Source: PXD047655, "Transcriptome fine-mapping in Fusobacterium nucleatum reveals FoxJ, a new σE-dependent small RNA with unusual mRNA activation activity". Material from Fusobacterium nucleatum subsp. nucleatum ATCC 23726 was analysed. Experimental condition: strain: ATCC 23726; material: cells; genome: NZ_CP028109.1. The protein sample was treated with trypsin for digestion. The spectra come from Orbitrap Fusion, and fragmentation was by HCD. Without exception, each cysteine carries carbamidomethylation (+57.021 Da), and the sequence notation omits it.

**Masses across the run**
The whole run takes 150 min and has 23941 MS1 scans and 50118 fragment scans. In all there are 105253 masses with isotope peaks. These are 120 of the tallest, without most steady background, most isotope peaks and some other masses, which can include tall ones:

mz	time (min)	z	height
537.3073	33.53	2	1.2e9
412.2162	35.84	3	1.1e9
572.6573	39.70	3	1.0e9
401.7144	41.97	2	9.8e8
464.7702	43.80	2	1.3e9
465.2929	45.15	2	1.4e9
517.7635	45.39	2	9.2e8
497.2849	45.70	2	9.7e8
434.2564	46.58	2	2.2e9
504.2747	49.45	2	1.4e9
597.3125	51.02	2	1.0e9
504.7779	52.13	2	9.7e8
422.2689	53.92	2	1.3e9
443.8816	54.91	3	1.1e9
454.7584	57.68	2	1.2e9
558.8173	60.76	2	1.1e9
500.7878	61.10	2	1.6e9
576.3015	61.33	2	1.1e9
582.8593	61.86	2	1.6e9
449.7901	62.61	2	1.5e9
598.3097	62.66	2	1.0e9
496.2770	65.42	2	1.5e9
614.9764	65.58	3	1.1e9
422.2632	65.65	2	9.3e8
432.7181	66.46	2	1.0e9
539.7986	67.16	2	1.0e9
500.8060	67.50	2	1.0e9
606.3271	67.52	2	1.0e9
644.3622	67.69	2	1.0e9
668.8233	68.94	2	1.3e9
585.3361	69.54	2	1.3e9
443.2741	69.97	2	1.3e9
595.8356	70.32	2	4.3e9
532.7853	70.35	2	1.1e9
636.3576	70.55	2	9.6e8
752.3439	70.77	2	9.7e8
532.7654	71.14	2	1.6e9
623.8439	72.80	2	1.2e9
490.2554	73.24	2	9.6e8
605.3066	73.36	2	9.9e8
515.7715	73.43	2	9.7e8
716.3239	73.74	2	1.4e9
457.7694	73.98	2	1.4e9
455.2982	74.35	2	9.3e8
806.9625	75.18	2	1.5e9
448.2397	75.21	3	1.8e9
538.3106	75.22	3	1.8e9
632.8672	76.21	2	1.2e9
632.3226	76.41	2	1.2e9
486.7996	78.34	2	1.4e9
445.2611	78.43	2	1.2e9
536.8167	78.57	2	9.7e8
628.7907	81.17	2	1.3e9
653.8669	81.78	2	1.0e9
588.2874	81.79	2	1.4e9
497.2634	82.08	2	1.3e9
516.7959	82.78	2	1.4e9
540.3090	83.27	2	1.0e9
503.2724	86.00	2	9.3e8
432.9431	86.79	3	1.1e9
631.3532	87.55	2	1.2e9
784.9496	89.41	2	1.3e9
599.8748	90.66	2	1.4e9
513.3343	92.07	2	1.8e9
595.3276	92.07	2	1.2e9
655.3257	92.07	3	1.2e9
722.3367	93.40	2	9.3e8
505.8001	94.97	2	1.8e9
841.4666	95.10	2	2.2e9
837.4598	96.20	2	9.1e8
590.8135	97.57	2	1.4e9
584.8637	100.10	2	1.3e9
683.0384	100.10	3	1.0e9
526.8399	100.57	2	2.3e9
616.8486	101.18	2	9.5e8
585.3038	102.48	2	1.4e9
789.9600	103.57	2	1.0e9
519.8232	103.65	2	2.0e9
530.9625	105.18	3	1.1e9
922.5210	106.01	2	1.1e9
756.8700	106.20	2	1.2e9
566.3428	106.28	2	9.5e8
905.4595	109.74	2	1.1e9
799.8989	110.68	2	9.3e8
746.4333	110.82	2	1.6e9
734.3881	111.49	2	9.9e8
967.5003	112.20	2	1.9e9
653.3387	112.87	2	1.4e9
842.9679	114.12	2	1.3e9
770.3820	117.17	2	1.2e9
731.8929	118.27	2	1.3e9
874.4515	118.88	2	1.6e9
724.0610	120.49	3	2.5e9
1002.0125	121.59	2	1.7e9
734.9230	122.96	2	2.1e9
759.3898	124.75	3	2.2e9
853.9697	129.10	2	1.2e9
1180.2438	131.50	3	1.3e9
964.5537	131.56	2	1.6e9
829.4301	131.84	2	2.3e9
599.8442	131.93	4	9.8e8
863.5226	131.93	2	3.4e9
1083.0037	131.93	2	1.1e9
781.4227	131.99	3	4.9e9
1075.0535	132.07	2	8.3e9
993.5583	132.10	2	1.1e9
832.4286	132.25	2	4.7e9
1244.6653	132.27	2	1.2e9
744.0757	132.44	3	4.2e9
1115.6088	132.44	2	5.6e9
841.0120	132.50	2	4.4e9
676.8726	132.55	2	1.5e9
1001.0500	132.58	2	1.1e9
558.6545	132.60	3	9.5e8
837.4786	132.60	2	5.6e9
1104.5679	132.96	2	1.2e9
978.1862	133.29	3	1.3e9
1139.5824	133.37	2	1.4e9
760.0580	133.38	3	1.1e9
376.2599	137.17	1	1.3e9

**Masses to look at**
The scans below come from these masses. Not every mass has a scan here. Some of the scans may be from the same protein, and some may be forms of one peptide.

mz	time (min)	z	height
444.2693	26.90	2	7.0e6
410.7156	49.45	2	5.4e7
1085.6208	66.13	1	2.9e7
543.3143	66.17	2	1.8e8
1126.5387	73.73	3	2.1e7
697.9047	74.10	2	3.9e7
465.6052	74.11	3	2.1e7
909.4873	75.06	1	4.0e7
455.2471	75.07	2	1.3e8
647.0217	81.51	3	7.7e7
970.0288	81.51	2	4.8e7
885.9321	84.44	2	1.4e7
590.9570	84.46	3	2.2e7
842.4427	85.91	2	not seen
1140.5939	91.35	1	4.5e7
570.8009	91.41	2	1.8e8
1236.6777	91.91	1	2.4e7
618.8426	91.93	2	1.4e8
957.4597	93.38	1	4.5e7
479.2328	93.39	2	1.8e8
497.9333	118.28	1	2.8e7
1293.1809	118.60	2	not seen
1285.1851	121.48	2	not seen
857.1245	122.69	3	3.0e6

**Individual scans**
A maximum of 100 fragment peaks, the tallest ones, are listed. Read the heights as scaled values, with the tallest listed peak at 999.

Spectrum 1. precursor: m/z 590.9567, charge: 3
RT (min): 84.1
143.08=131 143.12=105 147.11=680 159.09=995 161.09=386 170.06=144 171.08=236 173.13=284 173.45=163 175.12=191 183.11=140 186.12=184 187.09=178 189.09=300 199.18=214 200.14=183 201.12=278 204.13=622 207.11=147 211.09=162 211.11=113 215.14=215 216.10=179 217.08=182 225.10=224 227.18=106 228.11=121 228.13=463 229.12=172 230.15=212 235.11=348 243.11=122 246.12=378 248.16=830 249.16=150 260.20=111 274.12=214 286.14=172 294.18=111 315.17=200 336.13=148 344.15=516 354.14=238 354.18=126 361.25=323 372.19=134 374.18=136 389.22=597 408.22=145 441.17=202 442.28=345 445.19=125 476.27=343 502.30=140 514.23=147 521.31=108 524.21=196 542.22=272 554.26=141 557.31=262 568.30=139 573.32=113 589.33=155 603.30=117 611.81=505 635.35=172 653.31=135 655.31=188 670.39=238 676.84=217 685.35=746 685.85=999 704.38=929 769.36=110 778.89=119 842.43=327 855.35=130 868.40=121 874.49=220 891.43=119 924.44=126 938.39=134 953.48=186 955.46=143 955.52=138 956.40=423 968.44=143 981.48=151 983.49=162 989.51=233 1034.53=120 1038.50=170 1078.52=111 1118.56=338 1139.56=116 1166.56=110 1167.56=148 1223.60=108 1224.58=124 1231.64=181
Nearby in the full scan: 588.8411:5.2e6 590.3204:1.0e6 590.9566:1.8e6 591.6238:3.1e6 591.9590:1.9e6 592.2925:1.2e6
Peptide: AGSWFSFRDQSIGQGK
Certainty: very high
Could also be: none found
Source protein: Protein RecA (recA, Q8RFY0)
What each peak is: y1 = 147.11; y2 = 204.13; y4 = 389.22; y5 = 502.30; y6 = 589.33; y10^2 = 568.30; y11^2 = 611.81; y12^2 = 685.35; b3 = 216.10; y2-18 = 186.12; y3-17 = 315.17; y4-17 = 372.19; y10-17 = 1118.56; y11-17^2 = 603.30; y12-17^2 = 676.84; int. GQG = 243.11; imm(W) = 159.09; y12^2 iso1 = 685.85
Probably mixed in: TSESHIEDGIIDDITK/3 at m/z 591.63, with b2 = 189.09; y2 = 248.16; y3 = 361.25; y4 = 476.27; b5 = 542.22; b6 = 655.31; y6 = 704.38; y8 = 874.49; b9 = 956.40; y9 = 989.51; y11 = 1231.64

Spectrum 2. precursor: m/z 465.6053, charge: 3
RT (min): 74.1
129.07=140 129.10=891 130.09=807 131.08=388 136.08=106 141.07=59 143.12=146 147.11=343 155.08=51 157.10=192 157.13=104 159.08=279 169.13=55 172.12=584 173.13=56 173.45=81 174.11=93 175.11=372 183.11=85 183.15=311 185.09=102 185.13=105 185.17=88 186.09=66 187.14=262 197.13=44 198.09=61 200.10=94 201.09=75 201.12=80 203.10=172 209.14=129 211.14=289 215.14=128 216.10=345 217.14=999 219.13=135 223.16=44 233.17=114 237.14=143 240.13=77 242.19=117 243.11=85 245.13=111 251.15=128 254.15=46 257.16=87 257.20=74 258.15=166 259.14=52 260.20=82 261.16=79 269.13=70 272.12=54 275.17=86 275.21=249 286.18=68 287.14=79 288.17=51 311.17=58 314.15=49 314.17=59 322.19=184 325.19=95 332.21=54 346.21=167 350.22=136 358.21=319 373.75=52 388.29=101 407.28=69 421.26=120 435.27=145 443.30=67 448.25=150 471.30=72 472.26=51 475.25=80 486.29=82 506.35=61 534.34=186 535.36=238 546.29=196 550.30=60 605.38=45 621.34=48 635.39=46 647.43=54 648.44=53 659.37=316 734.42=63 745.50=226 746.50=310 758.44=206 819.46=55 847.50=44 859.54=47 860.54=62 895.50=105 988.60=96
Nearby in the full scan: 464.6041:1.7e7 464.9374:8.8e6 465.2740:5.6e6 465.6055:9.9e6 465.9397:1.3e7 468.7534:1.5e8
Peptide: TTLALHVIAEAQK
Certainty: very high
Could also be: none found
Source protein: Protein RecA (recA, Q8RFY0)
What each peak is: y1 = 147.11; y2 = 275.17; y3 = 346.21; y4 = 475.25; y5 = 546.29; y6 = 659.37; y7 = 758.44; y8 = 895.50; y8^2 = 448.25; b2 = 203.10; y1-18 = 129.10; y1-17 = 130.09; y2-18 = 257.16; y2-17 = 258.15; b2-18 = 185.09; a2 = 175.11; int. AEA = 272.12; int. TLA = 286.18; int. IAE = 314.17; int. ALH = 322.19; int. LHV = 350.22; int. ALHV = 421.26; int. LALH = 435.27

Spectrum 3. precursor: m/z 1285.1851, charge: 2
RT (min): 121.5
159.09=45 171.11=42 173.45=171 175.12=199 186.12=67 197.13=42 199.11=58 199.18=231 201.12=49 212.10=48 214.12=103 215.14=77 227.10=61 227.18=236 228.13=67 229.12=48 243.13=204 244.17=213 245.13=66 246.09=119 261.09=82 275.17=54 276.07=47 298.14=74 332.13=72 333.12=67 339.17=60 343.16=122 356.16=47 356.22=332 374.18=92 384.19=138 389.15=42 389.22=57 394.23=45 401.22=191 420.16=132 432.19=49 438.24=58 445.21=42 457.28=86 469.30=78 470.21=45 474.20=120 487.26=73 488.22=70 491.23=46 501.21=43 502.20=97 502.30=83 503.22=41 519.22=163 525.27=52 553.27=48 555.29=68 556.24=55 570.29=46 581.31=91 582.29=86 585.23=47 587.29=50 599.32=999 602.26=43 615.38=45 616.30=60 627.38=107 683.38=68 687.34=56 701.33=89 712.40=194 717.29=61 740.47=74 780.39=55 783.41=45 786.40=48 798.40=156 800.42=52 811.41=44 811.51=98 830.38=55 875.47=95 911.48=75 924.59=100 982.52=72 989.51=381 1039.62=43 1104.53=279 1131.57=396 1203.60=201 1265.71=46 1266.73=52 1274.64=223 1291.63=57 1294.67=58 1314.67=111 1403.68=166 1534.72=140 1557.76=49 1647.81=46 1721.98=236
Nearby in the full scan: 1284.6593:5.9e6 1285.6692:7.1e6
Peptide: SSMNVESIPTGSINLDIALGIGGVPK
Certainty: high
Could also be: none found
Source protein: Protein RecA (recA, Q8RFY0)
What each peak is: y2 = 244.17; y5 = 457.28; y7 = 627.38; y8 = 740.47; y9 = 811.51; y10 = 924.59; y11 = 1039.62; y13 = 1266.73; y18 = 1721.98; b4 = 420.16; b5 = 519.22; b5-18 = 501.21; b5-17 = 502.20; b7-18 = 717.29; b8-18 = 830.38; a5 = 491.23

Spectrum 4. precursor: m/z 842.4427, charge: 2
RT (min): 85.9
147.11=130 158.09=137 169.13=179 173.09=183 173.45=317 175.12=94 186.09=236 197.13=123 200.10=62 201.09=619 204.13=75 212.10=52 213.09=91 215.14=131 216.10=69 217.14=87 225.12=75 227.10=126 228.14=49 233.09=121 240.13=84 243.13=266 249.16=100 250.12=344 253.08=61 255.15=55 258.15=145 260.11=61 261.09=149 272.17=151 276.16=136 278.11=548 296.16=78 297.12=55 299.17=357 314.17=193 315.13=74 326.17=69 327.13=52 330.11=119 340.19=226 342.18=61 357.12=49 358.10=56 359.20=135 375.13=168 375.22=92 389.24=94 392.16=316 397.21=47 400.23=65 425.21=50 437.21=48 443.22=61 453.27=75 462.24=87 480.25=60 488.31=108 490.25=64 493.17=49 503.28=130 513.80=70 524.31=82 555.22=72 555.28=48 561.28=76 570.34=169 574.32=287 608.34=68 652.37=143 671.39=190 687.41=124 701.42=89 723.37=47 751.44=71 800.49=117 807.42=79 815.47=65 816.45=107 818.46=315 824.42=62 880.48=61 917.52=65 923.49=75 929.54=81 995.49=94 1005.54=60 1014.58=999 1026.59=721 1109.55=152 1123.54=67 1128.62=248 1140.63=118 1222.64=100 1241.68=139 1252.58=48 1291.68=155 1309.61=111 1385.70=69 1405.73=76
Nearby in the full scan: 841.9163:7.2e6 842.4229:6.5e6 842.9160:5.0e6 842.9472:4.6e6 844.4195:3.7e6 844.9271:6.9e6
Peptide: AELETNPELLAQVEK
Certainty: very high
Could also be: none found
Source protein: a variant or close relative of Protein RecA (recA, Q8RFY0)
What each peak is: y1 = 147.11; y2 = 276.16; y3 = 375.22; y4 = 503.28; y5 = 574.32; y6 = 687.41; y7 = 800.49; y8 = 929.54; y9 = 1026.59; y9^2 = 513.80; y10 = 1140.63; y11 = 1241.68; b2 = 201.09; b3 = 314.17; b4 = 443.22; y2-18 = 258.15; b3-18 = 296.16; b4-18 = 425.21; a2 = 173.09; int. AQV = 299.17; int. PEL = 340.19; int. PELL = 453.27; int. PELLA = 524.31; int. PELLAQ = 652.37
Probably mixed in: NYNYNPVFTGIQPR/2 at m/z 841.92, with y1 = 175.12; y2 = 272.17; b2 = 278.11; b3 = 392.16; y3 = 400.23; b4 = 555.22; y5 = 570.34; y6 = 671.39; y7 = 818.46; y8 = 917.52; y9 = 1014.58; y10 = 1128.62; y11 = 1291.68; y12 = 1405.73

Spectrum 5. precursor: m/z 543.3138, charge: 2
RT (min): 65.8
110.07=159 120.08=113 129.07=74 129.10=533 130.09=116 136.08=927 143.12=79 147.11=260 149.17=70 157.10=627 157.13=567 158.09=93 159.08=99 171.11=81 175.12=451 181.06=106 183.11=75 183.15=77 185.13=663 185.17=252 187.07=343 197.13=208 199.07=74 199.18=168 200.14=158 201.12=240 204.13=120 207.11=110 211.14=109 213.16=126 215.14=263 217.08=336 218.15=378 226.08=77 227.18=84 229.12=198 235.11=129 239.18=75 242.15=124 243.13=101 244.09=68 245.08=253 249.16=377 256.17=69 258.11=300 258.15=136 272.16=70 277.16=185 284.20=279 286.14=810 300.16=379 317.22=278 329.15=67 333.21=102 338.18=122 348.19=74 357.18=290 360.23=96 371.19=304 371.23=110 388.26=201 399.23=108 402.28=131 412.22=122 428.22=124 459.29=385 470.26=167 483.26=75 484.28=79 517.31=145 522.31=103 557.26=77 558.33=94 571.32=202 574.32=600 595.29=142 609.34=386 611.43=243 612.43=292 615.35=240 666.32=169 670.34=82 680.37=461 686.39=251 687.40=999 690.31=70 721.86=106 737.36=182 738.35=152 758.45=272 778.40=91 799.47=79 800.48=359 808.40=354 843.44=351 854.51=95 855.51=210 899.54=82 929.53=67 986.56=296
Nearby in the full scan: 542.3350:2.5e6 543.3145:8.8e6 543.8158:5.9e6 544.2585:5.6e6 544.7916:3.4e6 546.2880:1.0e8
Peptide: VGEIIDAAVAK
Certainty: very high
Could also be: none found
Source protein: Protein RecA (recA, Q8RFY0)
What each peak is: y1 = 147.11; y2 = 218.15; y3 = 317.22; y4 = 388.26; y5 = 459.29; y6 = 574.32; y7 = 687.40; y8 = 800.48; y9 = 929.53; y10 = 986.56; b2 = 157.10; b3 = 286.14; b4 = 399.23; y1-17 = 130.09; y2-18 = 200.14; y2-17 = 201.12; y4-17 = 371.23; a2 = 129.10; a3 = 258.15; int. AAV = 242.15; int. DAA = 258.11; int. GEI = 300.16; int. DAAV = 357.18; int. IDAA = 371.19
Probably mixed in: AIVIAGPTGVGK/2 at m/z 541.83, with b2 = 185.13; y2 = 204.13; b3 = 284.20; y4 = 360.23; y6 = 558.33; y7 = 615.35; y8 = 686.39; y9 = 799.47

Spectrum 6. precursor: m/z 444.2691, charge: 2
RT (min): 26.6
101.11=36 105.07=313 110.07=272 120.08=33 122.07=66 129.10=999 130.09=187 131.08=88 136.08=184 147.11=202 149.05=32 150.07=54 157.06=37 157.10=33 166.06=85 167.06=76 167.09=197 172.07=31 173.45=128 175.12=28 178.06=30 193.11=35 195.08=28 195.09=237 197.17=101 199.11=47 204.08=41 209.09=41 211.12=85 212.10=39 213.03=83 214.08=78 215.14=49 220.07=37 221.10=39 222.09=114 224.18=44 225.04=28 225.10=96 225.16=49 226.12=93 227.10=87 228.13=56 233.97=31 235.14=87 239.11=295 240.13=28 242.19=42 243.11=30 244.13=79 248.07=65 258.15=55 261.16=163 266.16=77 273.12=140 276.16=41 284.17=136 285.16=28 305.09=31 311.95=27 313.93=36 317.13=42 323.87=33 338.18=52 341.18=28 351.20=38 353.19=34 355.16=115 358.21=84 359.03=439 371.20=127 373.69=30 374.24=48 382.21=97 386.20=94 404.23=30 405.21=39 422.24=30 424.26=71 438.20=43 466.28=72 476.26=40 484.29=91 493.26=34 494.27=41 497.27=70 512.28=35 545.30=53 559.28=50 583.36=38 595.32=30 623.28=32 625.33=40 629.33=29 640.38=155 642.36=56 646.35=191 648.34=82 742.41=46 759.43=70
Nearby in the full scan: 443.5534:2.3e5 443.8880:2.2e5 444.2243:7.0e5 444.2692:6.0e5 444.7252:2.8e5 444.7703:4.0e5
Peptide: KLTGNLNK
Certainty: high
Could also be: none found
Source protein: Protein RecA (recA, Q8RFY0)
What each peak is: y1 = 147.11; y2 = 261.16; y3 = 374.24; y5 = 545.30; y6 = 646.35; y7 = 759.43; b2 = 242.19; y1-18 = 129.10; y1-17 = 130.09; y2-17 = 244.13; y6-17 = 629.33; y7-17 = 742.41; b2-18 = 224.18; b2-17 = 225.16; b5-17 = 497.27; a1 = 101.11

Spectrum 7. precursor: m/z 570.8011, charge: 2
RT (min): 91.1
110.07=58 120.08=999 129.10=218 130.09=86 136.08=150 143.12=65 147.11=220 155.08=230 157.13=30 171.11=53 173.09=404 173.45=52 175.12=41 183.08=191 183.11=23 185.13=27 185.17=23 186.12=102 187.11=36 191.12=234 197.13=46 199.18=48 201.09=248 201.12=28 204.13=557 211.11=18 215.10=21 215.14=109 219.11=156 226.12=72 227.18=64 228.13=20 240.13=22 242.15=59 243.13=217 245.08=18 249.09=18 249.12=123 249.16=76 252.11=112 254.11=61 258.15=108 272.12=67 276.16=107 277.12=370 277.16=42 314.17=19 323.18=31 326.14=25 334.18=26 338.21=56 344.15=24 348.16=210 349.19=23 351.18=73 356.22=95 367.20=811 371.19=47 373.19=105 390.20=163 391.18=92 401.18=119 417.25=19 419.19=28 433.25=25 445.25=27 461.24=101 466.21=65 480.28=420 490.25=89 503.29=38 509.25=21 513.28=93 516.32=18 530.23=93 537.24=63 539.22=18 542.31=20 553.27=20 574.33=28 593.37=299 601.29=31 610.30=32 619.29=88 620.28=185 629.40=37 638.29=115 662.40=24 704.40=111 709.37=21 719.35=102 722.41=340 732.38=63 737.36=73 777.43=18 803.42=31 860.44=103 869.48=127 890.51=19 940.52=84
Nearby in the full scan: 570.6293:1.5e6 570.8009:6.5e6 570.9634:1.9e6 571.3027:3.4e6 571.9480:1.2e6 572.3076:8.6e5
Peptide: EAAFEILYGK
Certainty: very high
Could also be: none found
Source protein: Protein RecA (recA, Q8RFY0)
What each peak is: y1 = 147.11; y2 = 204.13; y3 = 367.20; y4 = 480.28; y5 = 593.37; y6 = 722.41; y7 = 869.48; y8 = 940.52; b2 = 201.09; b3 = 272.12; b4 = 419.19; y1-18 = 129.10; y1-17 = 130.09; y2-18 = 186.12; y2-17 = 187.11; y3-18 = 349.19; y6-18 = 704.40; b2-18 = 183.08; b3-18 = 254.11; b4-18 = 401.18; b5-18 = 530.23; a2 = 173.09; int. AF-28 = 191.12; int. IL-28 = 199.18; int. EI-28 = 215.14; int. AF = 219.11; int. IL = 227.18; int. EI = 243.13; int. FE-28 = 249.12; int. LY-28 = 249.16; int. FE = 277.12; int. LY = 277.16; int. LYG = 334.18; int. EIL-18 = 338.21; int. AFE = 348.16; int. EIL = 356.22; int. FEI = 390.20; int. AFEI = 461.24; int. FEIL = 503.29; imm(F) = 120.08; imm(Y) = 136.08

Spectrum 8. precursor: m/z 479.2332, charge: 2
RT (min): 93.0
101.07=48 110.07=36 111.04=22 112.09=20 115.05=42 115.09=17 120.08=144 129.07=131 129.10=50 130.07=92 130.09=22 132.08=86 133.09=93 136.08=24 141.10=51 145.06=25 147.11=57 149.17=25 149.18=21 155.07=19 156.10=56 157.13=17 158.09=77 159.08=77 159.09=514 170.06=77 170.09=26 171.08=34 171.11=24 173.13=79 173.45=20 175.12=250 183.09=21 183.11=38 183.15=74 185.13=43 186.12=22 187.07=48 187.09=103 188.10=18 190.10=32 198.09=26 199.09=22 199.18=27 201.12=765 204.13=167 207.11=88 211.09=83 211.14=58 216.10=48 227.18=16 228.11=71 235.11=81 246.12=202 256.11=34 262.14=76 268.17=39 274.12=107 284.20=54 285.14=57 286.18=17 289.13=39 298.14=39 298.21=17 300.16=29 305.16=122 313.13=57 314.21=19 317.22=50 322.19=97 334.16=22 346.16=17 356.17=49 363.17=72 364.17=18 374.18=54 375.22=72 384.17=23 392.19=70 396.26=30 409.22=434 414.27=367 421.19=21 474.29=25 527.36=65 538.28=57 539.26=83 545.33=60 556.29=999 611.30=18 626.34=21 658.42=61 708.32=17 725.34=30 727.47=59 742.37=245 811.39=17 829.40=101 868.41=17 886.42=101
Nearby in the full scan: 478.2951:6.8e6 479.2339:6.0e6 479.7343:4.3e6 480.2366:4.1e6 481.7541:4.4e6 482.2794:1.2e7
Peptide: AGSWFSFR
Certainty: very high
Could also be: none found
Source protein: Protein RecA (recA, Q8RFY0)
What each peak is: y1 = 175.12; y2 = 322.19; y3 = 409.22; y4 = 556.29; y5 = 742.37; y6 = 829.40; y7 = 886.42; b2 = 129.07; b3 = 216.10; y1-17 = 158.09; y2-17 = 305.16; y3-17 = 392.19; y4-18 = 538.28; y4-17 = 539.26; y5-17 = 725.34; y5-17^2 = 363.17; y6-18 = 811.39; y7-18 = 868.41; b3-18 = 198.09; b4-18 = 384.17; a2 = 101.07; a3 = 188.10; int. GS = 145.06; int. FS-28 = 207.11; int. FS = 235.11; int. SW-28 = 246.12; int. SW-18 = 256.11; int. SW = 274.12; int. WF = 334.16; int. SWF = 421.19; imm(R-17) = 112.09; imm(F) = 120.08; imm(W) = 159.09
Probably mixed in: DAILAVLDK/2 at m/z 479.28, with y1 = 147.11; b2 = 187.07; y2 = 262.14; b3 = 300.16; y3 = 375.22; y4 = 474.29; y5 = 545.33; y6 = 658.42

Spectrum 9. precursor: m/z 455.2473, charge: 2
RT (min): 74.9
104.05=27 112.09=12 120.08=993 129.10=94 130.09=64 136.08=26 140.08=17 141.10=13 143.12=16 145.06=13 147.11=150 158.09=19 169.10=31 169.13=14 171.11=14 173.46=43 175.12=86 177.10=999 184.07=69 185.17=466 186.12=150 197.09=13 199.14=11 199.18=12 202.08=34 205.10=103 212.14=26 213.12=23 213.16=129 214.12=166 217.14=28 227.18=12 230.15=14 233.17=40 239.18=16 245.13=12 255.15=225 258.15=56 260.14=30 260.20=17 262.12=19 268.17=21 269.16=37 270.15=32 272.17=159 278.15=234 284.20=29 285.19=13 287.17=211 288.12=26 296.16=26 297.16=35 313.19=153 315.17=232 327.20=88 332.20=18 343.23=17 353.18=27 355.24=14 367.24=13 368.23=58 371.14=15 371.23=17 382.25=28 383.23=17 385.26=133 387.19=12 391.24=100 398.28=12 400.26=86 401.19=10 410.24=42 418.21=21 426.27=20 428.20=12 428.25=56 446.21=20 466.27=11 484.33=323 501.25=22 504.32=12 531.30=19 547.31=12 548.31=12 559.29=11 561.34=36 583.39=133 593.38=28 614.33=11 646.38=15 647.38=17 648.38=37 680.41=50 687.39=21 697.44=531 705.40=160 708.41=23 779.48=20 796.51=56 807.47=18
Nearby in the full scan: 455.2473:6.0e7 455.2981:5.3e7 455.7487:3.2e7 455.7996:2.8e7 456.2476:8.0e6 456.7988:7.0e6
Peptide: GFGSGLIMK
Certainty: very high
Could also be: none found
Source protein: Protein RecA (recA, Q8RFY0)
What each peak is: y1 = 147.11; y2 = 278.15; y3 = 391.24; y4 = 504.32; y5 = 561.34; y6 = 648.38; y7 = 705.40; b2 = 205.10; b3 = 262.12; y1-18 = 129.10; y1-17 = 130.09; y2-18 = 260.14; y7-18 = 687.39; b6-18 = 501.25; b7-18 = 614.33; a2 = 177.10; int. GSG-18 = 184.07; int. GSG = 202.08; int. SGL = 258.15; int. GLI = 284.20; int. GSGL = 315.17; int. SGLI = 371.23; imm(M) = 104.05; imm(F) = 120.08

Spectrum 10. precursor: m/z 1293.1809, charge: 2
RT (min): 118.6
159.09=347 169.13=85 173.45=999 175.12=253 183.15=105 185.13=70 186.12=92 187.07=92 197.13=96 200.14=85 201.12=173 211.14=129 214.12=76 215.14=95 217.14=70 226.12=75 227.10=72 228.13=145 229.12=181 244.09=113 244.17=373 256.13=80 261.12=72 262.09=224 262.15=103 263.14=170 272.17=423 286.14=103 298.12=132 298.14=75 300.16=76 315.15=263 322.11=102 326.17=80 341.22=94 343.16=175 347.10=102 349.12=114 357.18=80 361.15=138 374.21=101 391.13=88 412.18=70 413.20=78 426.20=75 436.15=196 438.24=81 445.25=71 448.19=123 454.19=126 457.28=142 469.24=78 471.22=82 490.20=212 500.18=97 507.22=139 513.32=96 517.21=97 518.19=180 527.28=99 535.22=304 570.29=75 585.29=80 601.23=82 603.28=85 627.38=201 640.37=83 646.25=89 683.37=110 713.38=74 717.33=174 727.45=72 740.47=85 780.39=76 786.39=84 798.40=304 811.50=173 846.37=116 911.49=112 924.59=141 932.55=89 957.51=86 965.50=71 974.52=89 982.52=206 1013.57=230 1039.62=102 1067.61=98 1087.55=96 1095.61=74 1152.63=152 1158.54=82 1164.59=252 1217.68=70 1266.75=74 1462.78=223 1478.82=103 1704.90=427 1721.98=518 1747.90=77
Against scan 3, the neutral mass is about 15.99 Da heavier. The peaks in common include scan 3's y5, y7, y8, y9, y10, y11, y13 and y18. Moved by the same mass: scan 3's b4 to 436.15, b5 to 535.22.
Peptide: SSM(ox)NVESIPTGSINLDIALGIGGVPK
Certainty: high
Could also be: none found
Source protein: Protein RecA (recA, Q8RFY0)
What each peak is: y2 = 244.17; y5 = 457.28; y7 = 627.38; y8 = 740.47; y9 = 811.50; y10 = 924.59; y11 = 1039.62; y13 = 1266.75; y18 = 1721.98; b3 = 322.11; b4 = 436.15; b5 = 535.22; b5-64 = 471.22; b5-18 = 517.21; b5-17 = 518.19; b6-18 = 646.25; b8-18 = 846.37; a5 = 507.22; int. GGV = 214.12; int. GIG = 228.13; int. PTG = 256.13; int. DIA = 300.16; int. INL = 341.22; int. NVE = 343.16; int. SM(ox)N = 349.12; int. M(ox)NV = 361.15; int. SM(ox)NV = 448.19; int. M(ox)NVE = 490.20; int. PTGSIN = 570.29

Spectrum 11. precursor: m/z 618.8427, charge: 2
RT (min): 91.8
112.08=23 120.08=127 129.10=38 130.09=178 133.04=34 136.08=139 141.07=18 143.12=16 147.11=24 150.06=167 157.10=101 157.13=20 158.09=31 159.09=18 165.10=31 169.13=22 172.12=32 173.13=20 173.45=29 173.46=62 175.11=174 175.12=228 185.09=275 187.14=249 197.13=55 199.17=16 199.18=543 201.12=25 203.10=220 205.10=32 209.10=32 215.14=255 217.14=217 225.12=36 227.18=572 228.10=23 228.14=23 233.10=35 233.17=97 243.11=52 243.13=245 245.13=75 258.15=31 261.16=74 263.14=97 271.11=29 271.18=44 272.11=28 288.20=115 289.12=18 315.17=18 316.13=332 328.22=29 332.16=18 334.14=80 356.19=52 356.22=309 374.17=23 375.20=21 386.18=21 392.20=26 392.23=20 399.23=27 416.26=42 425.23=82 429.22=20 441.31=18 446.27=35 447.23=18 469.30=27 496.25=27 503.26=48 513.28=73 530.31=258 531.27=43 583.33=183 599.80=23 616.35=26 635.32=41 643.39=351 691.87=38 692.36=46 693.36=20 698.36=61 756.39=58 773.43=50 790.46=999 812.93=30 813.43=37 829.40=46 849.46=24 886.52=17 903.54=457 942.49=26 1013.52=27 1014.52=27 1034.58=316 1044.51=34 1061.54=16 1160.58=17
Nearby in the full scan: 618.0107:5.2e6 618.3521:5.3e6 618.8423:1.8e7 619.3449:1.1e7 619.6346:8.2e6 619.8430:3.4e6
Peptide: TTMIFINQIR
Certainty: very high
Could also be: none found
Source protein: Protein RecA (recA, Q8RFY0)
What each peak is: y1 = 175.12; y2 = 288.20; y3 = 416.26; y4 = 530.31; y5 = 643.39; y6 = 790.46; y7 = 903.54; y8 = 1034.58; b2 = 203.10; b3 = 334.14; b4 = 447.23; y1-17 = 158.09; y2-17 = 271.18; y3-17 = 399.23; y4-17 = 513.28; y6-17 = 773.43; y7-17 = 886.52; b2-18 = 185.09; b3-18 = 316.13; b4-18 = 429.22; a2 = 175.11; int. TM-28 = 205.10; int. MI-28 = 217.14; int. IN = 228.14; int. TM = 233.10; int. IF-28 = 233.17; int. NQ = 243.11; int. MI = 245.13; int. IF = 261.16; int. INQ = 356.19; int. FIN = 375.20; int. MIF = 392.20; int. FINQ = 503.26; imm(F) = 120.08

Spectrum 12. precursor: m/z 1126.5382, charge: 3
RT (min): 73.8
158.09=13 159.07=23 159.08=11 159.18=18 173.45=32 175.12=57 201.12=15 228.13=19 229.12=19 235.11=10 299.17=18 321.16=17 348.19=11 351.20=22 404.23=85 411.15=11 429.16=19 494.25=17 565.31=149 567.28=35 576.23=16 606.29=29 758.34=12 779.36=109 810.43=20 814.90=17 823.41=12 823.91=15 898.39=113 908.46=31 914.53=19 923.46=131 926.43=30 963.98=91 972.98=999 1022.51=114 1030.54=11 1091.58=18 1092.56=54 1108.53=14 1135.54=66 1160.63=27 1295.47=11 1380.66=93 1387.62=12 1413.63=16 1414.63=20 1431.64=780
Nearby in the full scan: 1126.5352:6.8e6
Peptide: AYIDSFKFINSFEDDN(deam)YIYWLDINSKR
Certainty: very low
Could also be: AYIDSFKFIN(deam)SFEDDNYIYWLDINSKR - very low; AYIDSFKFINSFEDDNYIYWLDIN(deam)SKR - very low
Source protein: DNA 5'-3' helicase (HMPREF0397_0583, D5RBJ8), if the peptide is right
What each peak is, taking the likeliest candidate: y1 = 175.12; b2 = 235.11; b3 = 348.19; y1-17 = 158.09

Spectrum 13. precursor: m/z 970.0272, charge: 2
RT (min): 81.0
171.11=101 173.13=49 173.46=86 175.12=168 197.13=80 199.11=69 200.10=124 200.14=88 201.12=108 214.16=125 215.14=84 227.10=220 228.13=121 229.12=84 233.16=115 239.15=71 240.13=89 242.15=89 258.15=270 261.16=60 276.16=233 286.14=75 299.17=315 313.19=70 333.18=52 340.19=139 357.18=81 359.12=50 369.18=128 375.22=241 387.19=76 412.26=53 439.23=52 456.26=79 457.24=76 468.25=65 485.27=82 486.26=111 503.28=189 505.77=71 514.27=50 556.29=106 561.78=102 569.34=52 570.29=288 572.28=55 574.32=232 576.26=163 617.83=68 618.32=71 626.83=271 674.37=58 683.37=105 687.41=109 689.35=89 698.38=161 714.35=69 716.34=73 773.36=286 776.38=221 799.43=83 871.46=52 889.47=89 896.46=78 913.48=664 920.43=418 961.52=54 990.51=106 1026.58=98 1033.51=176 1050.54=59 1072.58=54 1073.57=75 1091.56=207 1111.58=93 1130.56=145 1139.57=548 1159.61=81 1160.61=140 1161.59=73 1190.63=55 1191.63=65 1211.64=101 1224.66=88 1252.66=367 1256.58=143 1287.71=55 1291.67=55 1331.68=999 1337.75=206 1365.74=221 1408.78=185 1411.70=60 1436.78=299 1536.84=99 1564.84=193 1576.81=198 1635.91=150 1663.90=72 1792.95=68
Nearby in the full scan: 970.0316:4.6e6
Against scan 4, this peptide measures about 255.17 Da heavier. The peaks in common include that scan's y2, y3, y4, y5, y6 and y9. Shifted by that mass: scan 4's b2 to 456.26 (b4 here), b3 to 569.34 (b5 here), b4 to 698.38 (b6 here).
Peptide: VRAELETNPELLAQVEK
Certainty: very high
Could also be: none found
Source protein: a variant or close relative of Protein RecA (recA, Q8RFY0)
What each peak is: y2 = 276.16; y3 = 375.22; y4 = 503.28; y5 = 574.32; y6 = 687.41; y9 = 1026.58; b4 = 456.26; b5 = 569.34; b6 = 698.38; b7 = 799.43; b8 = 913.48; b8^2 = 457.24; b9^2 = 505.77; b10 = 1139.57; b10^2 = 570.29; b11 = 1252.66; b11^2 = 626.83; b12 = 1365.74; b12^2 = 683.37; b13 = 1436.78; b14 = 1564.84; b15 = 1663.90; b16 = 1792.95; y2-18 = 258.15; y4-18 = 485.27; y4-17 = 486.26; b2-17 = 239.15; b4-17 = 439.23; b8-17 = 896.46; b10-17^2 = 561.78; b11-18^2 = 617.83; b11-17^2 = 618.32; b12-18^2 = 674.37; a10 = 1111.58; a11 = 1224.66; a12 = 1337.75; a13 = 1408.78; a14 = 1536.84; a15 = 1635.91; parent-17^2 = 961.52; int. PE-28 = 199.11; int. AQ = 200.10; int. QV-28 = 200.14; int. VE-28 = 201.12; int. PE = 227.10; int. QV = 228.13; int. VE = 229.12; int. AQV = 299.17; int. LAQ = 313.19; int. PEL = 340.19; int. QVE = 357.18; int. LAQV = 412.26

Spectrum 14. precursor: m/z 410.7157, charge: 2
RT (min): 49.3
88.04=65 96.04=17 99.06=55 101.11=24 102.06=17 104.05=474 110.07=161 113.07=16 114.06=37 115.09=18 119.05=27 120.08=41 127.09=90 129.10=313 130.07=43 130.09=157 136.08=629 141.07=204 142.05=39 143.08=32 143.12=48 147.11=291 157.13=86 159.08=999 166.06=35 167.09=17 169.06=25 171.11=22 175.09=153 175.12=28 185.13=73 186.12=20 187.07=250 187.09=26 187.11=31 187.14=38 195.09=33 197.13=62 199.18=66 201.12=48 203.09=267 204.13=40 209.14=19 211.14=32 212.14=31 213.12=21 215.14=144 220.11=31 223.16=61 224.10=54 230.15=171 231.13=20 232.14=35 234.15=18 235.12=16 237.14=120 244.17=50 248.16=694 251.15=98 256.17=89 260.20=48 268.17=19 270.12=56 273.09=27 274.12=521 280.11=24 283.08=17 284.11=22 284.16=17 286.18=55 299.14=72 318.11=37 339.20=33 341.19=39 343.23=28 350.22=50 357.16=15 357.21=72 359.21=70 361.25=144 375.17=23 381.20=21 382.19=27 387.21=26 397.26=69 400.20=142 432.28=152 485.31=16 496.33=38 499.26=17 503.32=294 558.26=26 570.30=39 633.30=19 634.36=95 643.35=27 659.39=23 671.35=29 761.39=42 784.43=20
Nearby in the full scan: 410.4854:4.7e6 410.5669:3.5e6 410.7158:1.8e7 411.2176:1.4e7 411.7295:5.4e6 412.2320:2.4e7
Peptide: DAMAAITK
Certainty: very high
Could also be: none found
Source protein: Protein RecA (recA, Q8RFY0)
What each peak is: y1 = 147.11; y2 = 248.16; y3 = 361.25; y4 = 432.28; y5 = 503.32; y6 = 634.36; b2 = 187.07; b3 = 318.11; y1-18 = 129.10; y1-17 = 130.09; y2-18 = 230.15; y2-17 = 231.13; y3-18 = 343.23; y5-18 = 485.31; b2-18 = 169.06; a1 = 88.04; a2 = 159.08; int. AA-28 = 115.09; int. AA = 143.08; int. AI-28 = 157.13; int. AM-28 = 175.09; int. AI = 185.13; int. IT-28 = 187.14; int. IT-18 = 197.13; int. AM = 203.09; int. IT = 215.14; int. AAI = 256.17; int. AIT-18 = 268.17; int. AMA = 274.12; int. AIT = 286.18; int. AAIT = 357.21; int. MAAI = 387.21; imm(K) = 101.11; imm(M) = 104.05

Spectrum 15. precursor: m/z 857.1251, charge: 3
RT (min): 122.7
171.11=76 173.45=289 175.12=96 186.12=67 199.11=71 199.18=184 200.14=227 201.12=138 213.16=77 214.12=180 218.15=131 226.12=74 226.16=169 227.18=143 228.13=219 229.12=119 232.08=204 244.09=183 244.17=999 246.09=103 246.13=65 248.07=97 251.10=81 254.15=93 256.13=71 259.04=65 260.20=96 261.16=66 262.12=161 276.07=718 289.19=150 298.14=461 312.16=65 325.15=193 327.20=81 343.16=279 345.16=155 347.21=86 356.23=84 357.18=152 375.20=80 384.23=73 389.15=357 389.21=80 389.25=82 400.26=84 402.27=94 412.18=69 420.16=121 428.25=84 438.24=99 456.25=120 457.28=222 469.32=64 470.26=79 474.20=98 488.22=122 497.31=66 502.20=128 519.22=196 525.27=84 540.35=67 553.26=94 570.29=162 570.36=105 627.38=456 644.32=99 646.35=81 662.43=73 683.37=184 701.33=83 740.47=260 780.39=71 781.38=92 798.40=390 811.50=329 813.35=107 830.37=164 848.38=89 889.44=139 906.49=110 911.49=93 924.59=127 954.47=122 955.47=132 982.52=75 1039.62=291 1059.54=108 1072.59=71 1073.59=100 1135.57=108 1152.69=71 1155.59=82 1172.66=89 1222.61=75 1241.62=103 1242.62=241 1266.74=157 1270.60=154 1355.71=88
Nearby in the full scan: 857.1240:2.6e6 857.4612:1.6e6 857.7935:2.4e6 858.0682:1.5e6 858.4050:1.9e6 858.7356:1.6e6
The same neutral mass as scan 3, in a different charge state. The peaks in common include scan 3's y2, y5, y7, y8, y9, y10, y11 and y13.
Peptide: SSMNVESIPTGSINLDIALGIGGVPK
Certainty: very high
Could also be: none found
Source protein: Protein RecA (recA, Q8RFY0)
What each peak is: y2 = 244.17; y4 = 400.26; y5 = 457.28; y6 = 570.36; y7 = 627.38; y8 = 740.47; y9 = 811.50; y10 = 924.59; y11 = 1039.62; y12 = 1152.69; y13 = 1266.74; b4 = 420.16; b5 = 519.22; b8 = 848.38; y2-18 = 226.16; b5-17 = 502.20; b8-18 = 830.37; int. GGV = 214.12; int. GIG = 228.13; int. GVP = 254.15; int. PTG = 256.13; int. NVE-18 = 325.15; int. IGGV = 327.20; int. NVE = 343.16; int. MNV = 345.16; int. SINL = 428.25; int. INLD = 456.25; int. MNVE = 474.20; int. PTGSIN = 570.29

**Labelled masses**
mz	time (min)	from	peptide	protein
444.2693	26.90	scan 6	KLTGNLNK	recA
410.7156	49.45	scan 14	DAMAAITK	recA
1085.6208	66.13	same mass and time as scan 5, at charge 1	VGEIIDAAVAK	recA
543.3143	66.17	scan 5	VGEIIDAAVAK	recA
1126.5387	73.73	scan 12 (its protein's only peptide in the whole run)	AYIDSFKFINSFEDDN(deam)YIYWLDINSKR (only a guess)	DNA 5'-3' helicase (D5RBJ8), if the peptide is right (rests on one peptide)
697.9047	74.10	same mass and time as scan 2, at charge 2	TTLALHVIAEAQK	recA
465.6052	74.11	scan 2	TTLALHVIAEAQK	recA
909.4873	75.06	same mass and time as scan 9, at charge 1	GFGSGLIMK	recA
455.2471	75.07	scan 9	GFGSGLIMK	recA
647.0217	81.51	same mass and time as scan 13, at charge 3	VRAELETNPELLAQVEK	a variant or close relative of recA
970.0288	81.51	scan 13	VRAELETNPELLAQVEK	a variant or close relative of recA
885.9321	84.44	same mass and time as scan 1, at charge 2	AGSWFSFRDQSIGQGK	recA
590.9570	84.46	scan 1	AGSWFSFRDQSIGQGK	recA
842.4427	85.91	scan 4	AELETNPELLAQVEK	a variant or close relative of recA
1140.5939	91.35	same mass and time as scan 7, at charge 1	EAAFEILYGK	recA
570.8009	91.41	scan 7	EAAFEILYGK	recA
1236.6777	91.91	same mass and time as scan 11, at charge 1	TTMIFINQIR	recA
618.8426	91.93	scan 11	TTMIFINQIR	recA
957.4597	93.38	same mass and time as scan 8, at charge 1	AGSWFSFR	recA
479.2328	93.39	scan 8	AGSWFSFR	recA
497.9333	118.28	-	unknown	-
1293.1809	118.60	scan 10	SSM(ox)NVESIPTGSINLDIALGIGGVPK	recA
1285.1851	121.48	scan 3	SSMNVESIPTGSINLDIALGIGGVPK	recA
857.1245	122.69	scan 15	SSMNVESIPTGSINLDIALGIGGVPK	recA

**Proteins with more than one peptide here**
- Scans 1, 2, 3, 4, 5, 6, 7, 8, 9, 10, 11, 13, 14 and 15: 12 peptides of Protein RecA (recA, Q8RFY0) or of its close relatives.